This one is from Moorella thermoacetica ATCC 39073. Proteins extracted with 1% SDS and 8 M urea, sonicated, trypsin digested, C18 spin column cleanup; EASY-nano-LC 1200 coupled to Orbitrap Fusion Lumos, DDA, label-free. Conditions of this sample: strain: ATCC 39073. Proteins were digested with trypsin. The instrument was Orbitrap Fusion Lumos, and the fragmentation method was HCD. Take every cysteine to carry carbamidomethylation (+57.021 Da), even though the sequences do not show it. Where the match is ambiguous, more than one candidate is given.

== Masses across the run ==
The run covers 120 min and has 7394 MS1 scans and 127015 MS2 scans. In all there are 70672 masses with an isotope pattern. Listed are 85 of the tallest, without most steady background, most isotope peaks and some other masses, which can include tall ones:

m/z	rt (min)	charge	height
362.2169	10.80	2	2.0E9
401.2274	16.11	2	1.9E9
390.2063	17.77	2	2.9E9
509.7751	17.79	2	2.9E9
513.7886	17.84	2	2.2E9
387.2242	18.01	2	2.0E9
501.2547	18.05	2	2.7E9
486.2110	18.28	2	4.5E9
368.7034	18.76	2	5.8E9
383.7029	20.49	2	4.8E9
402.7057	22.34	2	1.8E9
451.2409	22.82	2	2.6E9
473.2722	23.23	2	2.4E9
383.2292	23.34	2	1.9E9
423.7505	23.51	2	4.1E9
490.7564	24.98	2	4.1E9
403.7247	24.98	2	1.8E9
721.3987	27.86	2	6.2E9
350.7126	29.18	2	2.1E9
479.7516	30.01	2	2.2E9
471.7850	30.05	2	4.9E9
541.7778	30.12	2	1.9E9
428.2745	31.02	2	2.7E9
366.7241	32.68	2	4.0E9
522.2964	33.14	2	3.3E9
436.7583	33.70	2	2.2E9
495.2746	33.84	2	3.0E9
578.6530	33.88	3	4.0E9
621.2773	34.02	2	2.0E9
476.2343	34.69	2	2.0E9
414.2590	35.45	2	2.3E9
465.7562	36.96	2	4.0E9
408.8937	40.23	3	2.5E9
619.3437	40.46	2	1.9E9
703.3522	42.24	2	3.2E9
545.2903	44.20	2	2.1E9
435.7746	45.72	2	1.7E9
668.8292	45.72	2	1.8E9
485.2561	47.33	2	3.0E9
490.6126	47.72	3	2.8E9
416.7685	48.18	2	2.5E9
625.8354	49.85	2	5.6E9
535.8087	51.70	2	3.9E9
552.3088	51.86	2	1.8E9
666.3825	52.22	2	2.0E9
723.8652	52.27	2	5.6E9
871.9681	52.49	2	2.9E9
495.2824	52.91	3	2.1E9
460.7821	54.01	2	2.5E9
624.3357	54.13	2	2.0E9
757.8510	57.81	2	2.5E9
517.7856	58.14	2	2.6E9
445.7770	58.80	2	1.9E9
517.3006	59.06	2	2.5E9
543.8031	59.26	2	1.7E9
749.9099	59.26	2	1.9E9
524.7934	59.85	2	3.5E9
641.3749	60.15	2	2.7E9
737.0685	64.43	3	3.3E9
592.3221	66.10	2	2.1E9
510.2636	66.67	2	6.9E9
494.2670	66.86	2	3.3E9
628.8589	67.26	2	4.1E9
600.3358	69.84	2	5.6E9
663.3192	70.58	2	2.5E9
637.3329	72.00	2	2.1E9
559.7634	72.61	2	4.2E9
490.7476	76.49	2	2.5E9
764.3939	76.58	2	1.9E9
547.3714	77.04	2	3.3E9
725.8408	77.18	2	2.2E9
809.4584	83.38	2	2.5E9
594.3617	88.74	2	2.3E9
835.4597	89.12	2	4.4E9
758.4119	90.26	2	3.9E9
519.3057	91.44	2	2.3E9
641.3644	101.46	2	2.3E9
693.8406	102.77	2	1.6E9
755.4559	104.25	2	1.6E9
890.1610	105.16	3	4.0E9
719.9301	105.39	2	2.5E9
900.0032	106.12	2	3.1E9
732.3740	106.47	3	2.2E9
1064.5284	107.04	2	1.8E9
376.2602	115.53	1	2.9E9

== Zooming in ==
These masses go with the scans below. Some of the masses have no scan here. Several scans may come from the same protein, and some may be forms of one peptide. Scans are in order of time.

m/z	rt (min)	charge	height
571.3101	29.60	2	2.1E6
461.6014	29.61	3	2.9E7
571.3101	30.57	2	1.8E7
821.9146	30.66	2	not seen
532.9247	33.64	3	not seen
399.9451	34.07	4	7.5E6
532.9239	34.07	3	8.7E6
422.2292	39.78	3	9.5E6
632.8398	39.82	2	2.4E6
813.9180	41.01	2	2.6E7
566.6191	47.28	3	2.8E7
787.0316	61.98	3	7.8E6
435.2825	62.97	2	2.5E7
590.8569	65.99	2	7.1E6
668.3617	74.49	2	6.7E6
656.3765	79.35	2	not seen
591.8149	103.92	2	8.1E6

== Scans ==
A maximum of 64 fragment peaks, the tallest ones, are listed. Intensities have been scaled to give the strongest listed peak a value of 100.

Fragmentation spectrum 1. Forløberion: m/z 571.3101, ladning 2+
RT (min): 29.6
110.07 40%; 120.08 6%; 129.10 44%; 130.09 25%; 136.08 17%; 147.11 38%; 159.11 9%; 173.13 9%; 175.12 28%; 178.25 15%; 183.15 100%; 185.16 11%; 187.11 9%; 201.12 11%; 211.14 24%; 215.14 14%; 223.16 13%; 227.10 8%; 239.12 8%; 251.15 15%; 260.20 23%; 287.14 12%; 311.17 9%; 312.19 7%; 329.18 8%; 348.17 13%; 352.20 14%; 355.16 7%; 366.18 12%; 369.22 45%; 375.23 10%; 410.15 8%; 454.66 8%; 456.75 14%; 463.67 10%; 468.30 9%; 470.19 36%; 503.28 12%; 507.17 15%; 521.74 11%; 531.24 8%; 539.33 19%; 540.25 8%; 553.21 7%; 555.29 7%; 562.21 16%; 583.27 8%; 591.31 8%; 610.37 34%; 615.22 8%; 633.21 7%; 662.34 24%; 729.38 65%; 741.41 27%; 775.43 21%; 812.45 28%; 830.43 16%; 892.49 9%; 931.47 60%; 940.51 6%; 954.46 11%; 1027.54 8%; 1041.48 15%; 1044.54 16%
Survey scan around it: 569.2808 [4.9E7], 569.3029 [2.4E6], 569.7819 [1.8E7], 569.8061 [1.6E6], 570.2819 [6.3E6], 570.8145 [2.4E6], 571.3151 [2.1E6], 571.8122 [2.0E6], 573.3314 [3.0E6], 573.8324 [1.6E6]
Suggested sequence: PITTPEQDLK
How sure: 99%
Fragment annotation: 183.15 = a2; 729.38 = y6; 931.47 = y8; 129.10 = y1-H2O; 147.11 = y1; 470.19 = int(PEQD); 130.09 = y1-NH3; 211.14 = b2; 260.20 = y2; 830.43 = y7; 503.28 = y4; 375.23 = y3; 1027.54 = y9-NH3; 583.27 = int(PEQDL); 355.16 = int(PEQ); 312.19 = b3

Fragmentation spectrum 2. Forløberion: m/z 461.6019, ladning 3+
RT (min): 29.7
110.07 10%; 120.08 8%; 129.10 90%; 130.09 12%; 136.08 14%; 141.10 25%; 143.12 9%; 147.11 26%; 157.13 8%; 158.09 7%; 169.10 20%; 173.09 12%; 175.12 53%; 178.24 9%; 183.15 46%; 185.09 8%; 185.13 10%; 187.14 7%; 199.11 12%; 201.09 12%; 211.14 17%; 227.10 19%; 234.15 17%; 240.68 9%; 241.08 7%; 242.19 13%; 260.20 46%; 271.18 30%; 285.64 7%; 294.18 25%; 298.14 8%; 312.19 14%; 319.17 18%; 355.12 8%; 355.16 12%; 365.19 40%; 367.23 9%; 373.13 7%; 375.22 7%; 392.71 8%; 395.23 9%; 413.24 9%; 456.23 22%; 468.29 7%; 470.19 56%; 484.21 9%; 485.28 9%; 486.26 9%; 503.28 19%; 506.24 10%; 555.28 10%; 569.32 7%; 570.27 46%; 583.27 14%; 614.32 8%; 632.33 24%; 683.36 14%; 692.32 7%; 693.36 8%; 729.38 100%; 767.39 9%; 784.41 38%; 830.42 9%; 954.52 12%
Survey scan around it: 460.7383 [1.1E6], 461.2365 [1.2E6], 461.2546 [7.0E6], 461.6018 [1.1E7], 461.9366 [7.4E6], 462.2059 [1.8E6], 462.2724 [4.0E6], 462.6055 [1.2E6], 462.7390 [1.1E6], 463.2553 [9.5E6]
Compared with scan 1, the neutral mass is about 241.18 Da heavier. Shared peaks include scan 1's y1, y2, y3, y4, y6 and y7.
Suggested sequence: LKPITTPEQDLK
How sure: 99%
Fragment annotation: 729.38 = y6; 129.10 = y1-H2O; 470.19 = int(PEQD); 260.20 = y2; 365.19 = y6^2; 147.11 = y1; 294.18 = int(PIT-H2O); 632.33 = y5; 503.28 = y4; 583.27 = int(PEQDL); 312.19 = int(PIT); 242.19 = b2; 130.09 = y1-NH3; 355.16 = int(PEQ); 830.42 = y7; 413.24 = int(PITT); 486.26 = y4-NH3; 485.28 = y4-H2O; 367.23 = b7-H2O^2; 614.32 = y5-H2O; 375.22 = y3; 373.13 = int(EQD)

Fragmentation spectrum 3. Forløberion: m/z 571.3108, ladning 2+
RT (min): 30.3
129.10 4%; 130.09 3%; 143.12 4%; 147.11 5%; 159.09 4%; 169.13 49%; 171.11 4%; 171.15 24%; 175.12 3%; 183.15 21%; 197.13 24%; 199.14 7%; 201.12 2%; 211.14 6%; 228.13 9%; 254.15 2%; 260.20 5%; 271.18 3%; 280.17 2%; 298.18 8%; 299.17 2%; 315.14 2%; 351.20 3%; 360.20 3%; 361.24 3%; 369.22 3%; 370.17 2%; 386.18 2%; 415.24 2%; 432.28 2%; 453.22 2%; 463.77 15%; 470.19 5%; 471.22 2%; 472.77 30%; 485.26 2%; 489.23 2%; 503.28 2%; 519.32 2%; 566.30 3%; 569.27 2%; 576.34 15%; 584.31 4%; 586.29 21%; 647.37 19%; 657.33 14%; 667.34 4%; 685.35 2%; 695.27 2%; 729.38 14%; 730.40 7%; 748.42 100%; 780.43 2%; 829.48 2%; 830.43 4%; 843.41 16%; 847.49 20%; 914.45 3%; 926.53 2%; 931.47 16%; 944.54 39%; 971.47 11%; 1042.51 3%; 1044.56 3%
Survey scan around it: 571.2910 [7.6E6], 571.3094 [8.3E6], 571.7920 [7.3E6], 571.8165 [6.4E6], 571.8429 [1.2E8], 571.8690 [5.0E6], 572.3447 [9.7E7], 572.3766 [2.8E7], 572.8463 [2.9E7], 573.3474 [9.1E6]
The same precursor as scan 1. Recurring here: that scan's b2, y1, y2, y6, y7 and y8.
Suggested sequence: PITTPEQDLK
How sure: 90%
Fragment annotation: 183.15 = a2; 931.47 = y8; 729.38 = y6; 211.14 = b2; 260.20 = y2; 147.11 = y1; 129.10 = y1-H2O; 830.43 = y7; 1044.56 = y9; 914.45 = y8-NH3; 130.09 = y1-NH3

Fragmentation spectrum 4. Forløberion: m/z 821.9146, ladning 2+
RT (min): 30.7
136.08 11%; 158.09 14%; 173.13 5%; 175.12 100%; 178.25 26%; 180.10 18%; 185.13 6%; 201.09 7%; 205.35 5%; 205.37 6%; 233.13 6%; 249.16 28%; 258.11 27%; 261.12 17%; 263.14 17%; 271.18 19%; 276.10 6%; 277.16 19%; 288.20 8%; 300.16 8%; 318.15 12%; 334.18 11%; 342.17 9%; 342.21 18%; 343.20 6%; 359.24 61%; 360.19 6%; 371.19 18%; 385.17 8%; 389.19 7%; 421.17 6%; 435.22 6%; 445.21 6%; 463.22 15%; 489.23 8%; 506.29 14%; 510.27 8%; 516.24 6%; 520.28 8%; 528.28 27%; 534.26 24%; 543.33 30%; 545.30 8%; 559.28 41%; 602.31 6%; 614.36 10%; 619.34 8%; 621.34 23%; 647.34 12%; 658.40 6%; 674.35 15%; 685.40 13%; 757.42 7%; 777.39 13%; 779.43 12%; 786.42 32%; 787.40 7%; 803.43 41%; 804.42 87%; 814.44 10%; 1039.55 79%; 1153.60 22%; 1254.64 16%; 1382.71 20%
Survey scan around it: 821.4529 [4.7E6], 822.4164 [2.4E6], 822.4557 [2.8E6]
Suggested sequence: LM[Oxidation]GATNPQEAAPGTIR
How sure: 99%
Fragment annotation: 175.12 = y1; 1039.55 = y10; 543.33 = y5; 1153.60 = y11; 1382.71 = y14; 271.18 = y2-NH3; 261.12 = b2; 1254.64 = y12; 158.09 = y1-NH3; 685.40 = y7; 318.15 = b3; 614.36 = y6; 814.44 = y8; 520.28 = y10^2; 288.20 = y2; 389.19 = b4; 233.13 = a2; 276.10 = int(M[Oxidation]GA)

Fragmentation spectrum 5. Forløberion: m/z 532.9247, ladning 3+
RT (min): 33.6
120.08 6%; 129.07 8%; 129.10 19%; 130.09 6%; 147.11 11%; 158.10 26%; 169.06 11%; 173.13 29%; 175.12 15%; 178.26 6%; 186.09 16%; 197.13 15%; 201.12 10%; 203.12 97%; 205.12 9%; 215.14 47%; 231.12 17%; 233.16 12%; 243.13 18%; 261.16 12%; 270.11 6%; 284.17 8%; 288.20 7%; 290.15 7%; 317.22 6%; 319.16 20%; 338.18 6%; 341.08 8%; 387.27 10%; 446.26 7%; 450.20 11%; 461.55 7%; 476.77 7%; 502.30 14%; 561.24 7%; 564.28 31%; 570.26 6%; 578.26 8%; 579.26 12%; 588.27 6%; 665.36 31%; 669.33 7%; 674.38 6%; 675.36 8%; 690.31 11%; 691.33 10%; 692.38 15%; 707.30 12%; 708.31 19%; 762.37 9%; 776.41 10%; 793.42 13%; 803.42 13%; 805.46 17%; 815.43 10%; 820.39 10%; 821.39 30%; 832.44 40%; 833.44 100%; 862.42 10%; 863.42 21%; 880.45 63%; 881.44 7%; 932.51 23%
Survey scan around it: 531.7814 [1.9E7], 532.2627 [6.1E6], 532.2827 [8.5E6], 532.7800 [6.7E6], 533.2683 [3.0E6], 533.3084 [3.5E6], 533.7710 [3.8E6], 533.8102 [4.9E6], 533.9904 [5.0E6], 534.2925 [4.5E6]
Suggested sequence: LTPEMAAAHYAEHR
How sure: 60%
Fragment annotation: 215.14 = b2; 197.13 = b2-H2O; 175.12 = y1; 461.55 = y12^3; 570.26 = y10-NH3^2
Likely also present: EILEQMDGK (2+, m/z 531.76): 147.11 = y1; 243.13 = b2; 319.16 = y3; 450.20 = y4; 578.26 = y5; 707.30 = y6; 820.39 = y7

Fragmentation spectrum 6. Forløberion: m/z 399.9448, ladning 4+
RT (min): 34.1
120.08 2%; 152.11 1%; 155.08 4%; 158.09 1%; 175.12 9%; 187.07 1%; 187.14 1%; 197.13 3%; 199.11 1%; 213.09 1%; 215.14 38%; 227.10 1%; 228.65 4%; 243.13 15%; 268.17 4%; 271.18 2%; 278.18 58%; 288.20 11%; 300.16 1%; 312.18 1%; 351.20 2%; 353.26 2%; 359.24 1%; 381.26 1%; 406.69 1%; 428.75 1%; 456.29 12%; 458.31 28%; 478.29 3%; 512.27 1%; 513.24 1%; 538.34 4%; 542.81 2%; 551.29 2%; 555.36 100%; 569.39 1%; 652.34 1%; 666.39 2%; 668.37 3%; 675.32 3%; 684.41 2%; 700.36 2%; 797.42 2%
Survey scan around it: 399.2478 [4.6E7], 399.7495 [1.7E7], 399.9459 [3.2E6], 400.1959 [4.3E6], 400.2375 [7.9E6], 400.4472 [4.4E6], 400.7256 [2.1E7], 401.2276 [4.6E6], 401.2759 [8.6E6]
Suggested sequence: LTPEMAAAHYAEHR
How sure: 99%
Fragment annotation: 215.14 = b2; 175.12 = y1; 675.32 = y5; 197.13 = b2-H2O; 187.14 = a2; 312.18 = y2; 513.24 = y9^2; 406.69 = y6^2; 158.09 = y1-NH3

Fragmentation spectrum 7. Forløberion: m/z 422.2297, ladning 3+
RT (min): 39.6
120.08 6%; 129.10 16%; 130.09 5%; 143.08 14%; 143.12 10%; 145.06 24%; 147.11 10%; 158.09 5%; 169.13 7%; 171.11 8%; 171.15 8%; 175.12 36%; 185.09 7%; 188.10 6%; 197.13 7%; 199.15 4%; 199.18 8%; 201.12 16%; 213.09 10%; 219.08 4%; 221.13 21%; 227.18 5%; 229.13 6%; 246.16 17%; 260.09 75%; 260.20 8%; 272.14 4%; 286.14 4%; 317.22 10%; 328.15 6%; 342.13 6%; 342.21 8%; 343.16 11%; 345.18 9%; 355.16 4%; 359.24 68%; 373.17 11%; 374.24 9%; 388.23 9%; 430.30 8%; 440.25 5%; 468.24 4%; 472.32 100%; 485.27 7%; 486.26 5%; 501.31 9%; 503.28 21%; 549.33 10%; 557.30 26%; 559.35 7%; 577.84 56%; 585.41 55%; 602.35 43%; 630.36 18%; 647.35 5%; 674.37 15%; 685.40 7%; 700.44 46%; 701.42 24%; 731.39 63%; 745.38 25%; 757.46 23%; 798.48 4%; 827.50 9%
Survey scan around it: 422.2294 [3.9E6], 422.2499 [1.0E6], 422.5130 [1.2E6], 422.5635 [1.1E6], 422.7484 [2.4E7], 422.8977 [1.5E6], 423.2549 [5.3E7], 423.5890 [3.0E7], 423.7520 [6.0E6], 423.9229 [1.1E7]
Suggested sequence: TFSMIKPEGVR
How sure: 90%
Fragment annotation: 175.12 = y1; 557.30 = y5; 221.13 = a2; 685.40 = y6; 120.08 = immonium F; 158.09 = y1-NH3; 798.48 = y7
Likely also present: SGDLLLAR (2+, m/z 422.75): 145.06 = b2; 246.16 = y2; 260.09 = b3; 359.24 = y3; 373.17 = b4; 472.32 = y4; 486.26 = b5; 585.41 = y5; 700.44 = y6; 757.46 = y7

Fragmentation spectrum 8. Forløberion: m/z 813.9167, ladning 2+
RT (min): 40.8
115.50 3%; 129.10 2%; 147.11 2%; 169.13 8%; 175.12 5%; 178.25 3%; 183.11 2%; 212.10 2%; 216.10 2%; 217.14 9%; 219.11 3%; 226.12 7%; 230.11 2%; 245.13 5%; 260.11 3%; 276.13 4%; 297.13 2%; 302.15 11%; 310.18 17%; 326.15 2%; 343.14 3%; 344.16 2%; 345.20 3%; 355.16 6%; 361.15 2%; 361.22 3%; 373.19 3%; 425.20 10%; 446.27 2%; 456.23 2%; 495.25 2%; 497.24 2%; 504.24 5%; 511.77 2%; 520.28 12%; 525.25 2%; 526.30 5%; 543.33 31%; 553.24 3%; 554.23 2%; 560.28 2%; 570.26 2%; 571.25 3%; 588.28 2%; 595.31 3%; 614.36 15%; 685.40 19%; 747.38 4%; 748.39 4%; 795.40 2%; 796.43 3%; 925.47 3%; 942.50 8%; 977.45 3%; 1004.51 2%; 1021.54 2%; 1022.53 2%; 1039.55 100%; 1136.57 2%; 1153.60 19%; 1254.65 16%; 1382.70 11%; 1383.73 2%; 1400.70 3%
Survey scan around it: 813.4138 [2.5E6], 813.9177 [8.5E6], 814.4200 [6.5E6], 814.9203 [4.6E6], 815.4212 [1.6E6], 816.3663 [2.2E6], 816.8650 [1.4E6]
Relative to scan 4, the neutral mass is about 16.00 Da lighter. Shared peaks include that scan's y5, y6, y7, y10, y10^2, y11, y12 and y14. Shifted by that mass: that scan's b2 to 245.13, b3 to 302.15, b4 to 373.19.
Suggested sequence: LMGATNPQEAAPGTIR
How sure: 99%
Fragment annotation: 1039.55 = y10; 543.33 = y5; 1153.60 = y11; 685.40 = y7; 1254.65 = y12; 614.36 = y6; 520.28 = y10^2; 1382.70 = y14; 302.15 = b3; 217.14 = a2; 942.50 = y9; 226.12 = int(PQ); 355.16 = int(PQE); 175.12 = y1; 245.13 = b2; 526.30 = y5-NH3; 925.47 = y9-NH3; 260.11 = int(MGA); 571.25 = b6-NH3; 345.20 = a4; 373.19 = b4; 796.43 = y8-H2O; 216.10 = int(TN); 497.24 = int(PQEAA); 212.10 = int(NP); 511.77 = y10-NH3^2; 1022.53 = y10-NH3; 588.28 = b6; 361.15 = int(MGAT); 1021.54 = y10-H2O; 456.23 = b5-H2O; 230.11 = int(GAT); 1136.57 = y11-NH3; 344.16 = int(GATN)

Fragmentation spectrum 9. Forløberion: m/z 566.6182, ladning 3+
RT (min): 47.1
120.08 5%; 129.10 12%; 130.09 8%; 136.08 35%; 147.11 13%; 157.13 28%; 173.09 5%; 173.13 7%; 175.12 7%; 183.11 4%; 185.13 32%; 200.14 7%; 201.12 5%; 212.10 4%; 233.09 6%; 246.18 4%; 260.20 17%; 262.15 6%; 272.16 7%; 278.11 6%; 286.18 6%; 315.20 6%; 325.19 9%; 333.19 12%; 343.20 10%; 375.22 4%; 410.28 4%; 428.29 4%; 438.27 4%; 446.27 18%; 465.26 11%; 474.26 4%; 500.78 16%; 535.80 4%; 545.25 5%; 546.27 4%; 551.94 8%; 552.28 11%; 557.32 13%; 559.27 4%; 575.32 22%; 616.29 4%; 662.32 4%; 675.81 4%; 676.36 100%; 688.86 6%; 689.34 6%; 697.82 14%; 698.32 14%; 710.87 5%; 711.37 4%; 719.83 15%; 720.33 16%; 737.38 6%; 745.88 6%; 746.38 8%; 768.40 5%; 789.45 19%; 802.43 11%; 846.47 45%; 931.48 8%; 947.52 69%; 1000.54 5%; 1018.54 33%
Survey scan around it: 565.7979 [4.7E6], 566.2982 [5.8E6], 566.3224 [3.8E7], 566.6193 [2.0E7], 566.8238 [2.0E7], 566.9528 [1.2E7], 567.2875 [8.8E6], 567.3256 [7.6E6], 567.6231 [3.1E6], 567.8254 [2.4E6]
Suggested sequence: YNLKPITTPEQDLK and a calcium ion in place of two protons (+37.947 Da), position not fixed by the fragments
How sure: 35%
Fragment annotation: 136.08 = immonium Y; 260.20 = y2; 720.33 = b12^2+i; 719.83 = b12^2; 147.11 = y1; 129.10 = y1-H2O; 130.09 = y1-NH3; 278.11 = b2; 710.87 = y12^2; 375.22 = y3; 662.32 = b11^2

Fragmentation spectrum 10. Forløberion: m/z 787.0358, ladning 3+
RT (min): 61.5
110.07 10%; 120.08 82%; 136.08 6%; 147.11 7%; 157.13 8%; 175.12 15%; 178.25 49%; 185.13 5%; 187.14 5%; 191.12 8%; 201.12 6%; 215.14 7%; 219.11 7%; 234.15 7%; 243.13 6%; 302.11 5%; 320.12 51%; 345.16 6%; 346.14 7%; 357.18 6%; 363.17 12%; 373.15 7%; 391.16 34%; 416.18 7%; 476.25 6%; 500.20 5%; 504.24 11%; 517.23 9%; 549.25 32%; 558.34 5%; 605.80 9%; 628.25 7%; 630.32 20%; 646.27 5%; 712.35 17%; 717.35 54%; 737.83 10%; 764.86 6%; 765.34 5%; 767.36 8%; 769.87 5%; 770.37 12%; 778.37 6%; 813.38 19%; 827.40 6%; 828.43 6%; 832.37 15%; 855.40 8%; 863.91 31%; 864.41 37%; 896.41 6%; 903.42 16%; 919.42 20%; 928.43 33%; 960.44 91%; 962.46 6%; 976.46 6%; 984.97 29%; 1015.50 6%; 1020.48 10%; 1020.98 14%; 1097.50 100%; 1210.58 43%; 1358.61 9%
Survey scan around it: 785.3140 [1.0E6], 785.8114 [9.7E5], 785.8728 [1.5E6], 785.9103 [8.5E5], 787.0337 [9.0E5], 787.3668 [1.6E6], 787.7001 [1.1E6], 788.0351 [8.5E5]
Suggested sequence: GDFALETSDNVIHGADSPASAER
How sure: 99%
Fragment annotation: 1097.50 = y11; 960.44 = y10; 120.08 = immonium F; 717.35 = y7; 320.12 = b3; 1210.58 = y12; 864.41 = y17^2+i; 391.16 = b4; 928.43 = y18^2; 549.25 = y11^2; 863.91 = y17^2; 984.97 = y19^2; 919.42 = y18-H2O^2; 630.32 = y6; 813.38 = y16^2; 712.35 = y14^2; 903.42 = y9; 832.37 = y8; 175.12 = y1; 1020.98 = y20^2+i; 363.17 = a4; 504.24 = b5; 1020.48 = y20^2; 110.07 = immonium H; 605.80 = y12^2; 157.13 = int(AL-CO); 191.12 = int(FA-CO); 855.40 = y17-NH3^2; 416.18 = int(SDNV); 219.11 = int(FA); 373.15 = b4-H2O; 215.14 = int(LE-CO); 243.13 = int(LE); 476.25 = a5; 976.46 = y19-NH3^2; 302.11 = b3-H2O; 185.13 = int(AL); 769.87 = y15^2

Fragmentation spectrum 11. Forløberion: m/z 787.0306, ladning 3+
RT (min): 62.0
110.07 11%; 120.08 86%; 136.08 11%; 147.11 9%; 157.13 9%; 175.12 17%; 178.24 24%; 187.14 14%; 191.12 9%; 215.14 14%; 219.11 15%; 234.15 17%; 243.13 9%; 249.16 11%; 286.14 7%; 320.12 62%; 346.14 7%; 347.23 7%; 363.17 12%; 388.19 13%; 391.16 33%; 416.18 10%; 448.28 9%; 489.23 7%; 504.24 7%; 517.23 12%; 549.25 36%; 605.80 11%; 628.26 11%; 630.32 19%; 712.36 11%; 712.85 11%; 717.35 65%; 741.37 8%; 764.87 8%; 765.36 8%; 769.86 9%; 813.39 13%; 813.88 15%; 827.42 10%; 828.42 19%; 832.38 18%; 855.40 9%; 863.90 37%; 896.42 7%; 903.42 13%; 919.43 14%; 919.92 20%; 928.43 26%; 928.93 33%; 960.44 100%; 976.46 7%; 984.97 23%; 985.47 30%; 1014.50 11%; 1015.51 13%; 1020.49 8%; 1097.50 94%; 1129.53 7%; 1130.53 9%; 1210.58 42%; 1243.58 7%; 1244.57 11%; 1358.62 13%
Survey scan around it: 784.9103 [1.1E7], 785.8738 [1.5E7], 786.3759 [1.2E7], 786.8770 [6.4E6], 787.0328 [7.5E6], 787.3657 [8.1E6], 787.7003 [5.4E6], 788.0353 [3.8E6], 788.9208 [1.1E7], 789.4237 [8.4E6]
The same precursor as scan 10 and at about the same time. The peaks in common include that scan's y12^2, y14^2, y15^2, y16^2, y17^2, y18^2, y19^2 and y20^2.
Suggested sequence: GDFALETSDNVIHGADSPASAER
How sure: 99%
Fragment annotation: 960.44 = y10; 1097.50 = y11; 120.08 = immonium F; 717.35 = y7; 320.12 = b3; 1210.58 = y12; 863.90 = y17^2; 549.25 = y11^2; 928.93 = y18^2+i; 391.16 = b4; 985.47 = y19^2+i; 928.43 = y18^2; 984.97 = y19^2; 919.92 = y18-NH3^2; 630.32 = y6; 832.38 = y8; 175.12 = y1; 219.11 = int(FA); 215.14 = int(LE-CO); 813.39 = y16^2; 903.42 = y9; 363.17 = a4; 712.85 = y14^2+i; 110.07 = immonium H; 712.36 = y14^2; 605.80 = y12^2; 1244.57 = b12-H2O; 416.18 = int(SDNV); 191.12 = int(FA-CO); 855.40 = y17-NH3^2; 769.86 = y15^2; 243.13 = int(LE); 1020.49 = y20^2; 504.24 = b5; 976.46 = y19-NH3^2

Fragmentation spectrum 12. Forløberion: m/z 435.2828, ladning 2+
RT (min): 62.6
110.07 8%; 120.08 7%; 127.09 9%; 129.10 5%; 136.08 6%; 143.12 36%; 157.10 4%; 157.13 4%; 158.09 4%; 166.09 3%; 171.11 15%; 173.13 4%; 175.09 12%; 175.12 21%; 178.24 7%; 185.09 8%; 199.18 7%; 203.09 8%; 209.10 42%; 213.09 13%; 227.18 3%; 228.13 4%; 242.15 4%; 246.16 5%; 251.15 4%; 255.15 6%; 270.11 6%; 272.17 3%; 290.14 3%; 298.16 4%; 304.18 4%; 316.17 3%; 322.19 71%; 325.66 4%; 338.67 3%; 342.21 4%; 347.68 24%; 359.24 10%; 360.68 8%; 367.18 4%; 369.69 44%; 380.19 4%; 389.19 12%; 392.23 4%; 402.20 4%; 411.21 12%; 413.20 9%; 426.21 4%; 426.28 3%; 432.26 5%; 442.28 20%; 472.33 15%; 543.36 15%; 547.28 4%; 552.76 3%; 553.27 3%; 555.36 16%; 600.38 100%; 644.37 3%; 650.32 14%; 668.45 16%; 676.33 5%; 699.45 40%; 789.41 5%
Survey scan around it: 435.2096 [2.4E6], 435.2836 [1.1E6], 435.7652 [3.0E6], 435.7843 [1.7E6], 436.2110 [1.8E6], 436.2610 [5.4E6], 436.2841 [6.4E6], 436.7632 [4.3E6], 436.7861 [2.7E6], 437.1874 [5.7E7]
Suggested sequence: GLVGAILAR
How sure: 99%
Fragment annotation: 600.38 = y6; 699.45 = y7; 143.12 = a2; 175.12 = y1; 543.36 = y5; 472.33 = y4; 171.11 = b2; 359.24 = y3; 246.16 = y2; 342.21 = y3-NH3; 242.15 = int(GAI); 228.13 = int(VGA); 158.09 = y1-NH3; 426.28 = prec-H2O^2
Likely also present: IDFHLEDSLGR (3+, m/z 434.55): 432.26 = y4; 547.28 = y5; 676.33 = y6; 789.41 = y7

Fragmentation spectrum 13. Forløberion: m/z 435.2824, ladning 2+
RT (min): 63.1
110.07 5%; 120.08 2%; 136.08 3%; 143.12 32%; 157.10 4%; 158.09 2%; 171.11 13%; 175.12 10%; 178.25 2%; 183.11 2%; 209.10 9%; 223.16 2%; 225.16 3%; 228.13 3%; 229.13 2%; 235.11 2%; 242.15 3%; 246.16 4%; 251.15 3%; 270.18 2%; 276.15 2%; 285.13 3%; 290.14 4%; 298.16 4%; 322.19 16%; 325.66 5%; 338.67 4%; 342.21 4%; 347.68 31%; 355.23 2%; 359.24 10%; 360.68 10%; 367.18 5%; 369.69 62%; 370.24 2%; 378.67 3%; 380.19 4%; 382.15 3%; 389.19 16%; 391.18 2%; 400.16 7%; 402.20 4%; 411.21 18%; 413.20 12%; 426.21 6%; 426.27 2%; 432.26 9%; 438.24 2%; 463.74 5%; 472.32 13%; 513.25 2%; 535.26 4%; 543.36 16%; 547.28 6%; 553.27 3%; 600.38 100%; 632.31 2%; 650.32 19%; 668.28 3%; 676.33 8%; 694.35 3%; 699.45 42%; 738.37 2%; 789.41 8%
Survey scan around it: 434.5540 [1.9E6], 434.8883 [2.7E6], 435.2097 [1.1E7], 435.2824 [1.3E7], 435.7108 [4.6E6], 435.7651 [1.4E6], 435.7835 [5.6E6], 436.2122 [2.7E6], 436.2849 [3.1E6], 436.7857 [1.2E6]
Same precursor as scan 12 and at about the same time. Recurring here: that scan's b2, y1, y2, y3, y4, y5, y6 and y7.
Suggested sequence: GLVGAILAR
How sure: 99%
Fragment annotation: 600.38 = y6; 699.45 = y7; 143.12 = a2; 543.36 = y5; 472.32 = y4; 171.11 = b2; 359.24 = y3; 175.12 = y1; 342.21 = y3-NH3; 157.10 = int(VG); 246.16 = y2; 242.15 = int(GAI); 228.13 = int(VGA); 355.23 = int(GAIL); 426.27 = prec-H2O^2; 270.18 = b3; 229.13 = y2-NH3; 158.09 = y1-NH3
Likely also present: IDFHLEDSLGR (3+, m/z 434.55): 432.26 = y4; 513.25 = b4; 547.28 = y5; 676.33 = y6; 789.41 = y7

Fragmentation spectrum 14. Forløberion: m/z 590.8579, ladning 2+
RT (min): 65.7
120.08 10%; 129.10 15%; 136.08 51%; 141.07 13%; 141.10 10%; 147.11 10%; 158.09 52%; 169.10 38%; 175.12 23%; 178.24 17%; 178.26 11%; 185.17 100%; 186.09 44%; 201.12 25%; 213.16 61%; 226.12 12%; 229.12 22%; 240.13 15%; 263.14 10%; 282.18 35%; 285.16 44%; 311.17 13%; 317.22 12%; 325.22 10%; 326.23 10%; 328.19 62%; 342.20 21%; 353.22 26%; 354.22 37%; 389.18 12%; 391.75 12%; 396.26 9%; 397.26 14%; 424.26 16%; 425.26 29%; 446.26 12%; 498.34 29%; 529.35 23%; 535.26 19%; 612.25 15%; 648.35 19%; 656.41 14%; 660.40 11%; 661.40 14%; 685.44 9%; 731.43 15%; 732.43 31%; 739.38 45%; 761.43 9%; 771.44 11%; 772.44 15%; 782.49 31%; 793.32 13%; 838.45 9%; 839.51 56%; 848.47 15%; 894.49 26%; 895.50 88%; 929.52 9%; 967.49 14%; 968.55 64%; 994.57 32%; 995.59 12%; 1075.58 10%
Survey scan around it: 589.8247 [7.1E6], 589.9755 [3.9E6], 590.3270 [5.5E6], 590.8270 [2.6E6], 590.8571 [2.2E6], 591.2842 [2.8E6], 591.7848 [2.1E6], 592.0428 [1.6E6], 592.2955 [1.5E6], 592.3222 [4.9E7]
Suggested sequence: VLEGPGVIAGLR
How sure: 99%
Fragment annotation: 185.17 = a2; 968.55 = y10; 213.16 = b2; 839.51 = y9; 158.09 = y1-NH3; 782.49 = y8; 175.12 = y1; 529.35 = y5; 342.20 = b3; 311.17 = int(GPGV); 391.75 = y8^2; 685.44 = y7

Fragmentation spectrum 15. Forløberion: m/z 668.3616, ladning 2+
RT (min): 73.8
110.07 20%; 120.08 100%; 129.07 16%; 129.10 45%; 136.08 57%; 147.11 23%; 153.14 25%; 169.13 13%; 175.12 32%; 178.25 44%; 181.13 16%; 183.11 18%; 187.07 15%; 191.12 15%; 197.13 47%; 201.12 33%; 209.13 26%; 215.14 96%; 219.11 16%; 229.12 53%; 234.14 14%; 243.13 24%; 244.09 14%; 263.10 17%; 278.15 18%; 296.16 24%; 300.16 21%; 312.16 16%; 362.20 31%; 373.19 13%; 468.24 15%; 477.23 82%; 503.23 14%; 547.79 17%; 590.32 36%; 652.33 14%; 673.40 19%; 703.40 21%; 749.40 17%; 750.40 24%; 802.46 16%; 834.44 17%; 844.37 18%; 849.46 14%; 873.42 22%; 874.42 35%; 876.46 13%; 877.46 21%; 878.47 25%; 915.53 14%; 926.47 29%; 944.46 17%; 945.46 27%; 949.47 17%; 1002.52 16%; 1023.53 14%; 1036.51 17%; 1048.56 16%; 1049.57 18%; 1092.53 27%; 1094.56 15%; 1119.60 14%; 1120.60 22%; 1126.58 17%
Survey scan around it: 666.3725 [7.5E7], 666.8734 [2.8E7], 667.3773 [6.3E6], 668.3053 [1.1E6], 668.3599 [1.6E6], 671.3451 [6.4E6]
Suggested sequence: no peptide assigned

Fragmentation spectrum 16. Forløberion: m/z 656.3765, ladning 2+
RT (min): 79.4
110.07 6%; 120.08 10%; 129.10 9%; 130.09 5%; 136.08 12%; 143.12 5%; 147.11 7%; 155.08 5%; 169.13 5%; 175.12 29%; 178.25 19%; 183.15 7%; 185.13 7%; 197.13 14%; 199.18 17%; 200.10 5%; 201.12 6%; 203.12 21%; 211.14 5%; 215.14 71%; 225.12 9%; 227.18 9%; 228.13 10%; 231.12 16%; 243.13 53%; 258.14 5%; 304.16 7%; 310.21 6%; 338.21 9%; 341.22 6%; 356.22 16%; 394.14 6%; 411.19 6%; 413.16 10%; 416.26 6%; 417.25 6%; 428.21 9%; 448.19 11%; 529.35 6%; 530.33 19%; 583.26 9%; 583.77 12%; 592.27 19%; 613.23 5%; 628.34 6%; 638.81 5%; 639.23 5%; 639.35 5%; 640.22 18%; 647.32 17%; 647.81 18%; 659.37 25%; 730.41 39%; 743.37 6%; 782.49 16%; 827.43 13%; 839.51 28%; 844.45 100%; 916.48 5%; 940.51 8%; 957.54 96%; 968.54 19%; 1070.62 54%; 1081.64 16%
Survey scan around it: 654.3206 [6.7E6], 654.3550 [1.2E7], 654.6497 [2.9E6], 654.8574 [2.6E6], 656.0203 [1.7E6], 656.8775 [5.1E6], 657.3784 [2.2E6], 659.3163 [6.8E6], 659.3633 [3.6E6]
Relative to scan 14, the neutral mass is about 131.04 Da heavier. Recurring here: scan 14's y1, y5, y8, y9 and y10.
Suggested sequence: MVLEGPGVIAGLR
How sure: 99%
Fragment annotation: 175.12 = y1; 839.51 = y9; 203.12 = a2; 968.54 = y10; 231.12 = b2; 782.49 = y8; 1081.64 = y11; 416.26 = y4; 529.35 = y5

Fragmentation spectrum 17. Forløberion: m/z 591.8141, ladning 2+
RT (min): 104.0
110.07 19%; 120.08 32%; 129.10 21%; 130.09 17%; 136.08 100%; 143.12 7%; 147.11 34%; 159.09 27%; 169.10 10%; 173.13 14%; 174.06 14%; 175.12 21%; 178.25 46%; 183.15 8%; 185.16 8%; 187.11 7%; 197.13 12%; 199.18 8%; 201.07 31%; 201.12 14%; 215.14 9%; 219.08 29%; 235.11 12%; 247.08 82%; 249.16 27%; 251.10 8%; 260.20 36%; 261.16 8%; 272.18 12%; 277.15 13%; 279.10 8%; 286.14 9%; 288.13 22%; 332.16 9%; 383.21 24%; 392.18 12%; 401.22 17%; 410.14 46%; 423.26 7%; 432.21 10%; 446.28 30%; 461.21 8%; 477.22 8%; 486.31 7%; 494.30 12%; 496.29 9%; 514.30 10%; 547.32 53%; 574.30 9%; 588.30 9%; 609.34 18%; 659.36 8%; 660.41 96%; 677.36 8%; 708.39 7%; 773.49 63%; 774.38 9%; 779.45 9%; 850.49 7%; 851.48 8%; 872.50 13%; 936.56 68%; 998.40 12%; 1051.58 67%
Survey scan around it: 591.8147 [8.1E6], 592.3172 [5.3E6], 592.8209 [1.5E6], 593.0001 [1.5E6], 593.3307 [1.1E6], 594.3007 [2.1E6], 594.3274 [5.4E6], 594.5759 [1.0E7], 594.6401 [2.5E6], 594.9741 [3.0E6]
Suggested sequence: MDYLLTWIK
How sure: 99%
Fragment annotation: 136.08 = immonium Y; 660.41 = y5; 247.08 = b2; 936.56 = y7; 1051.58 = y8; 773.49 = y6; 547.32 = y4; 410.14 = b3; 260.20 = y2; 147.11 = y1; 446.28 = y3; 219.08 = a2; 159.09 = immonium W; 249.16 = int(YL-CO); 383.21 = int(LTW-H2O); 288.13 = int(TW); 129.10 = y1-H2O; 130.09 = y1-NH3; 401.22 = int(LTW); 277.15 = int(YL); 197.13 = int(LT-H2O); 514.30 = int(LLTW); 215.14 = int(LT); 279.10 = int(DY); 251.10 = int(DY-CO)

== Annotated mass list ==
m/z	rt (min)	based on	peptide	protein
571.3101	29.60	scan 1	PITTPEQDLK	hcp
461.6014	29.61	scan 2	LKPITTPEQDLK	hcp
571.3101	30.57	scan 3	PITTPEQDLK	hcp
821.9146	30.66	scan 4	LM[Oxidation]GATNPQEAAPGTIR	ndk
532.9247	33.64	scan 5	LTPEMAAAHYAEHR (uncertain)	ndk, if the peptide is right
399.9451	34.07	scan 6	LTPEMAAAHYAEHR	ndk
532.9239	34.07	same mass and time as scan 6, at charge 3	LTPEMAAAHYAEHR	ndk
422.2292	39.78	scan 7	TFSMIKPEGVR	ndk
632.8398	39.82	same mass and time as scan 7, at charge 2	TFSMIKPEGVR	ndk
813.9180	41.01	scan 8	LMGATNPQEAAPGTIR	ndk
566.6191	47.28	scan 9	YNLKPITTPEQDLK with a calcium ion in place of two protons (+37.947 Da); the site is not settled (only a guess)	hcp, if the peptide is right
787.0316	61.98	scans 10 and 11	GDFALETSDNVIHGADSPASAER	ndk
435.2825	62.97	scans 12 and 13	GLVGAILAR	ndk
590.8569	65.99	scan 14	VLEGPGVIAGLR	ndk
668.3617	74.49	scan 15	unassigned	-
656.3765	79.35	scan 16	MVLEGPGVIAGLR	ndk
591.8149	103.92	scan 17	MDYLLTWIK	Uncharacterized protein (A0A1D7XAC0)

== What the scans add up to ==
- Scans 1, 2 and 3: 2 peptides of Hydroxylamine reductase (hcp, Q2RM63). These scans cover residues 412-423 of its 427 residues. Scan 9 may belong here too.
- Scans 4, 6, 7, 8, 10, 11, 12, 13, 14 and 16: 7 peptides of Nucleoside diphosphate kinase (ndk, Q2RM94). These scans cover residues 6-16, 18-26, 42-55, 75-87 and 89-127 of its 139 residues. Scan 5 may belong here too.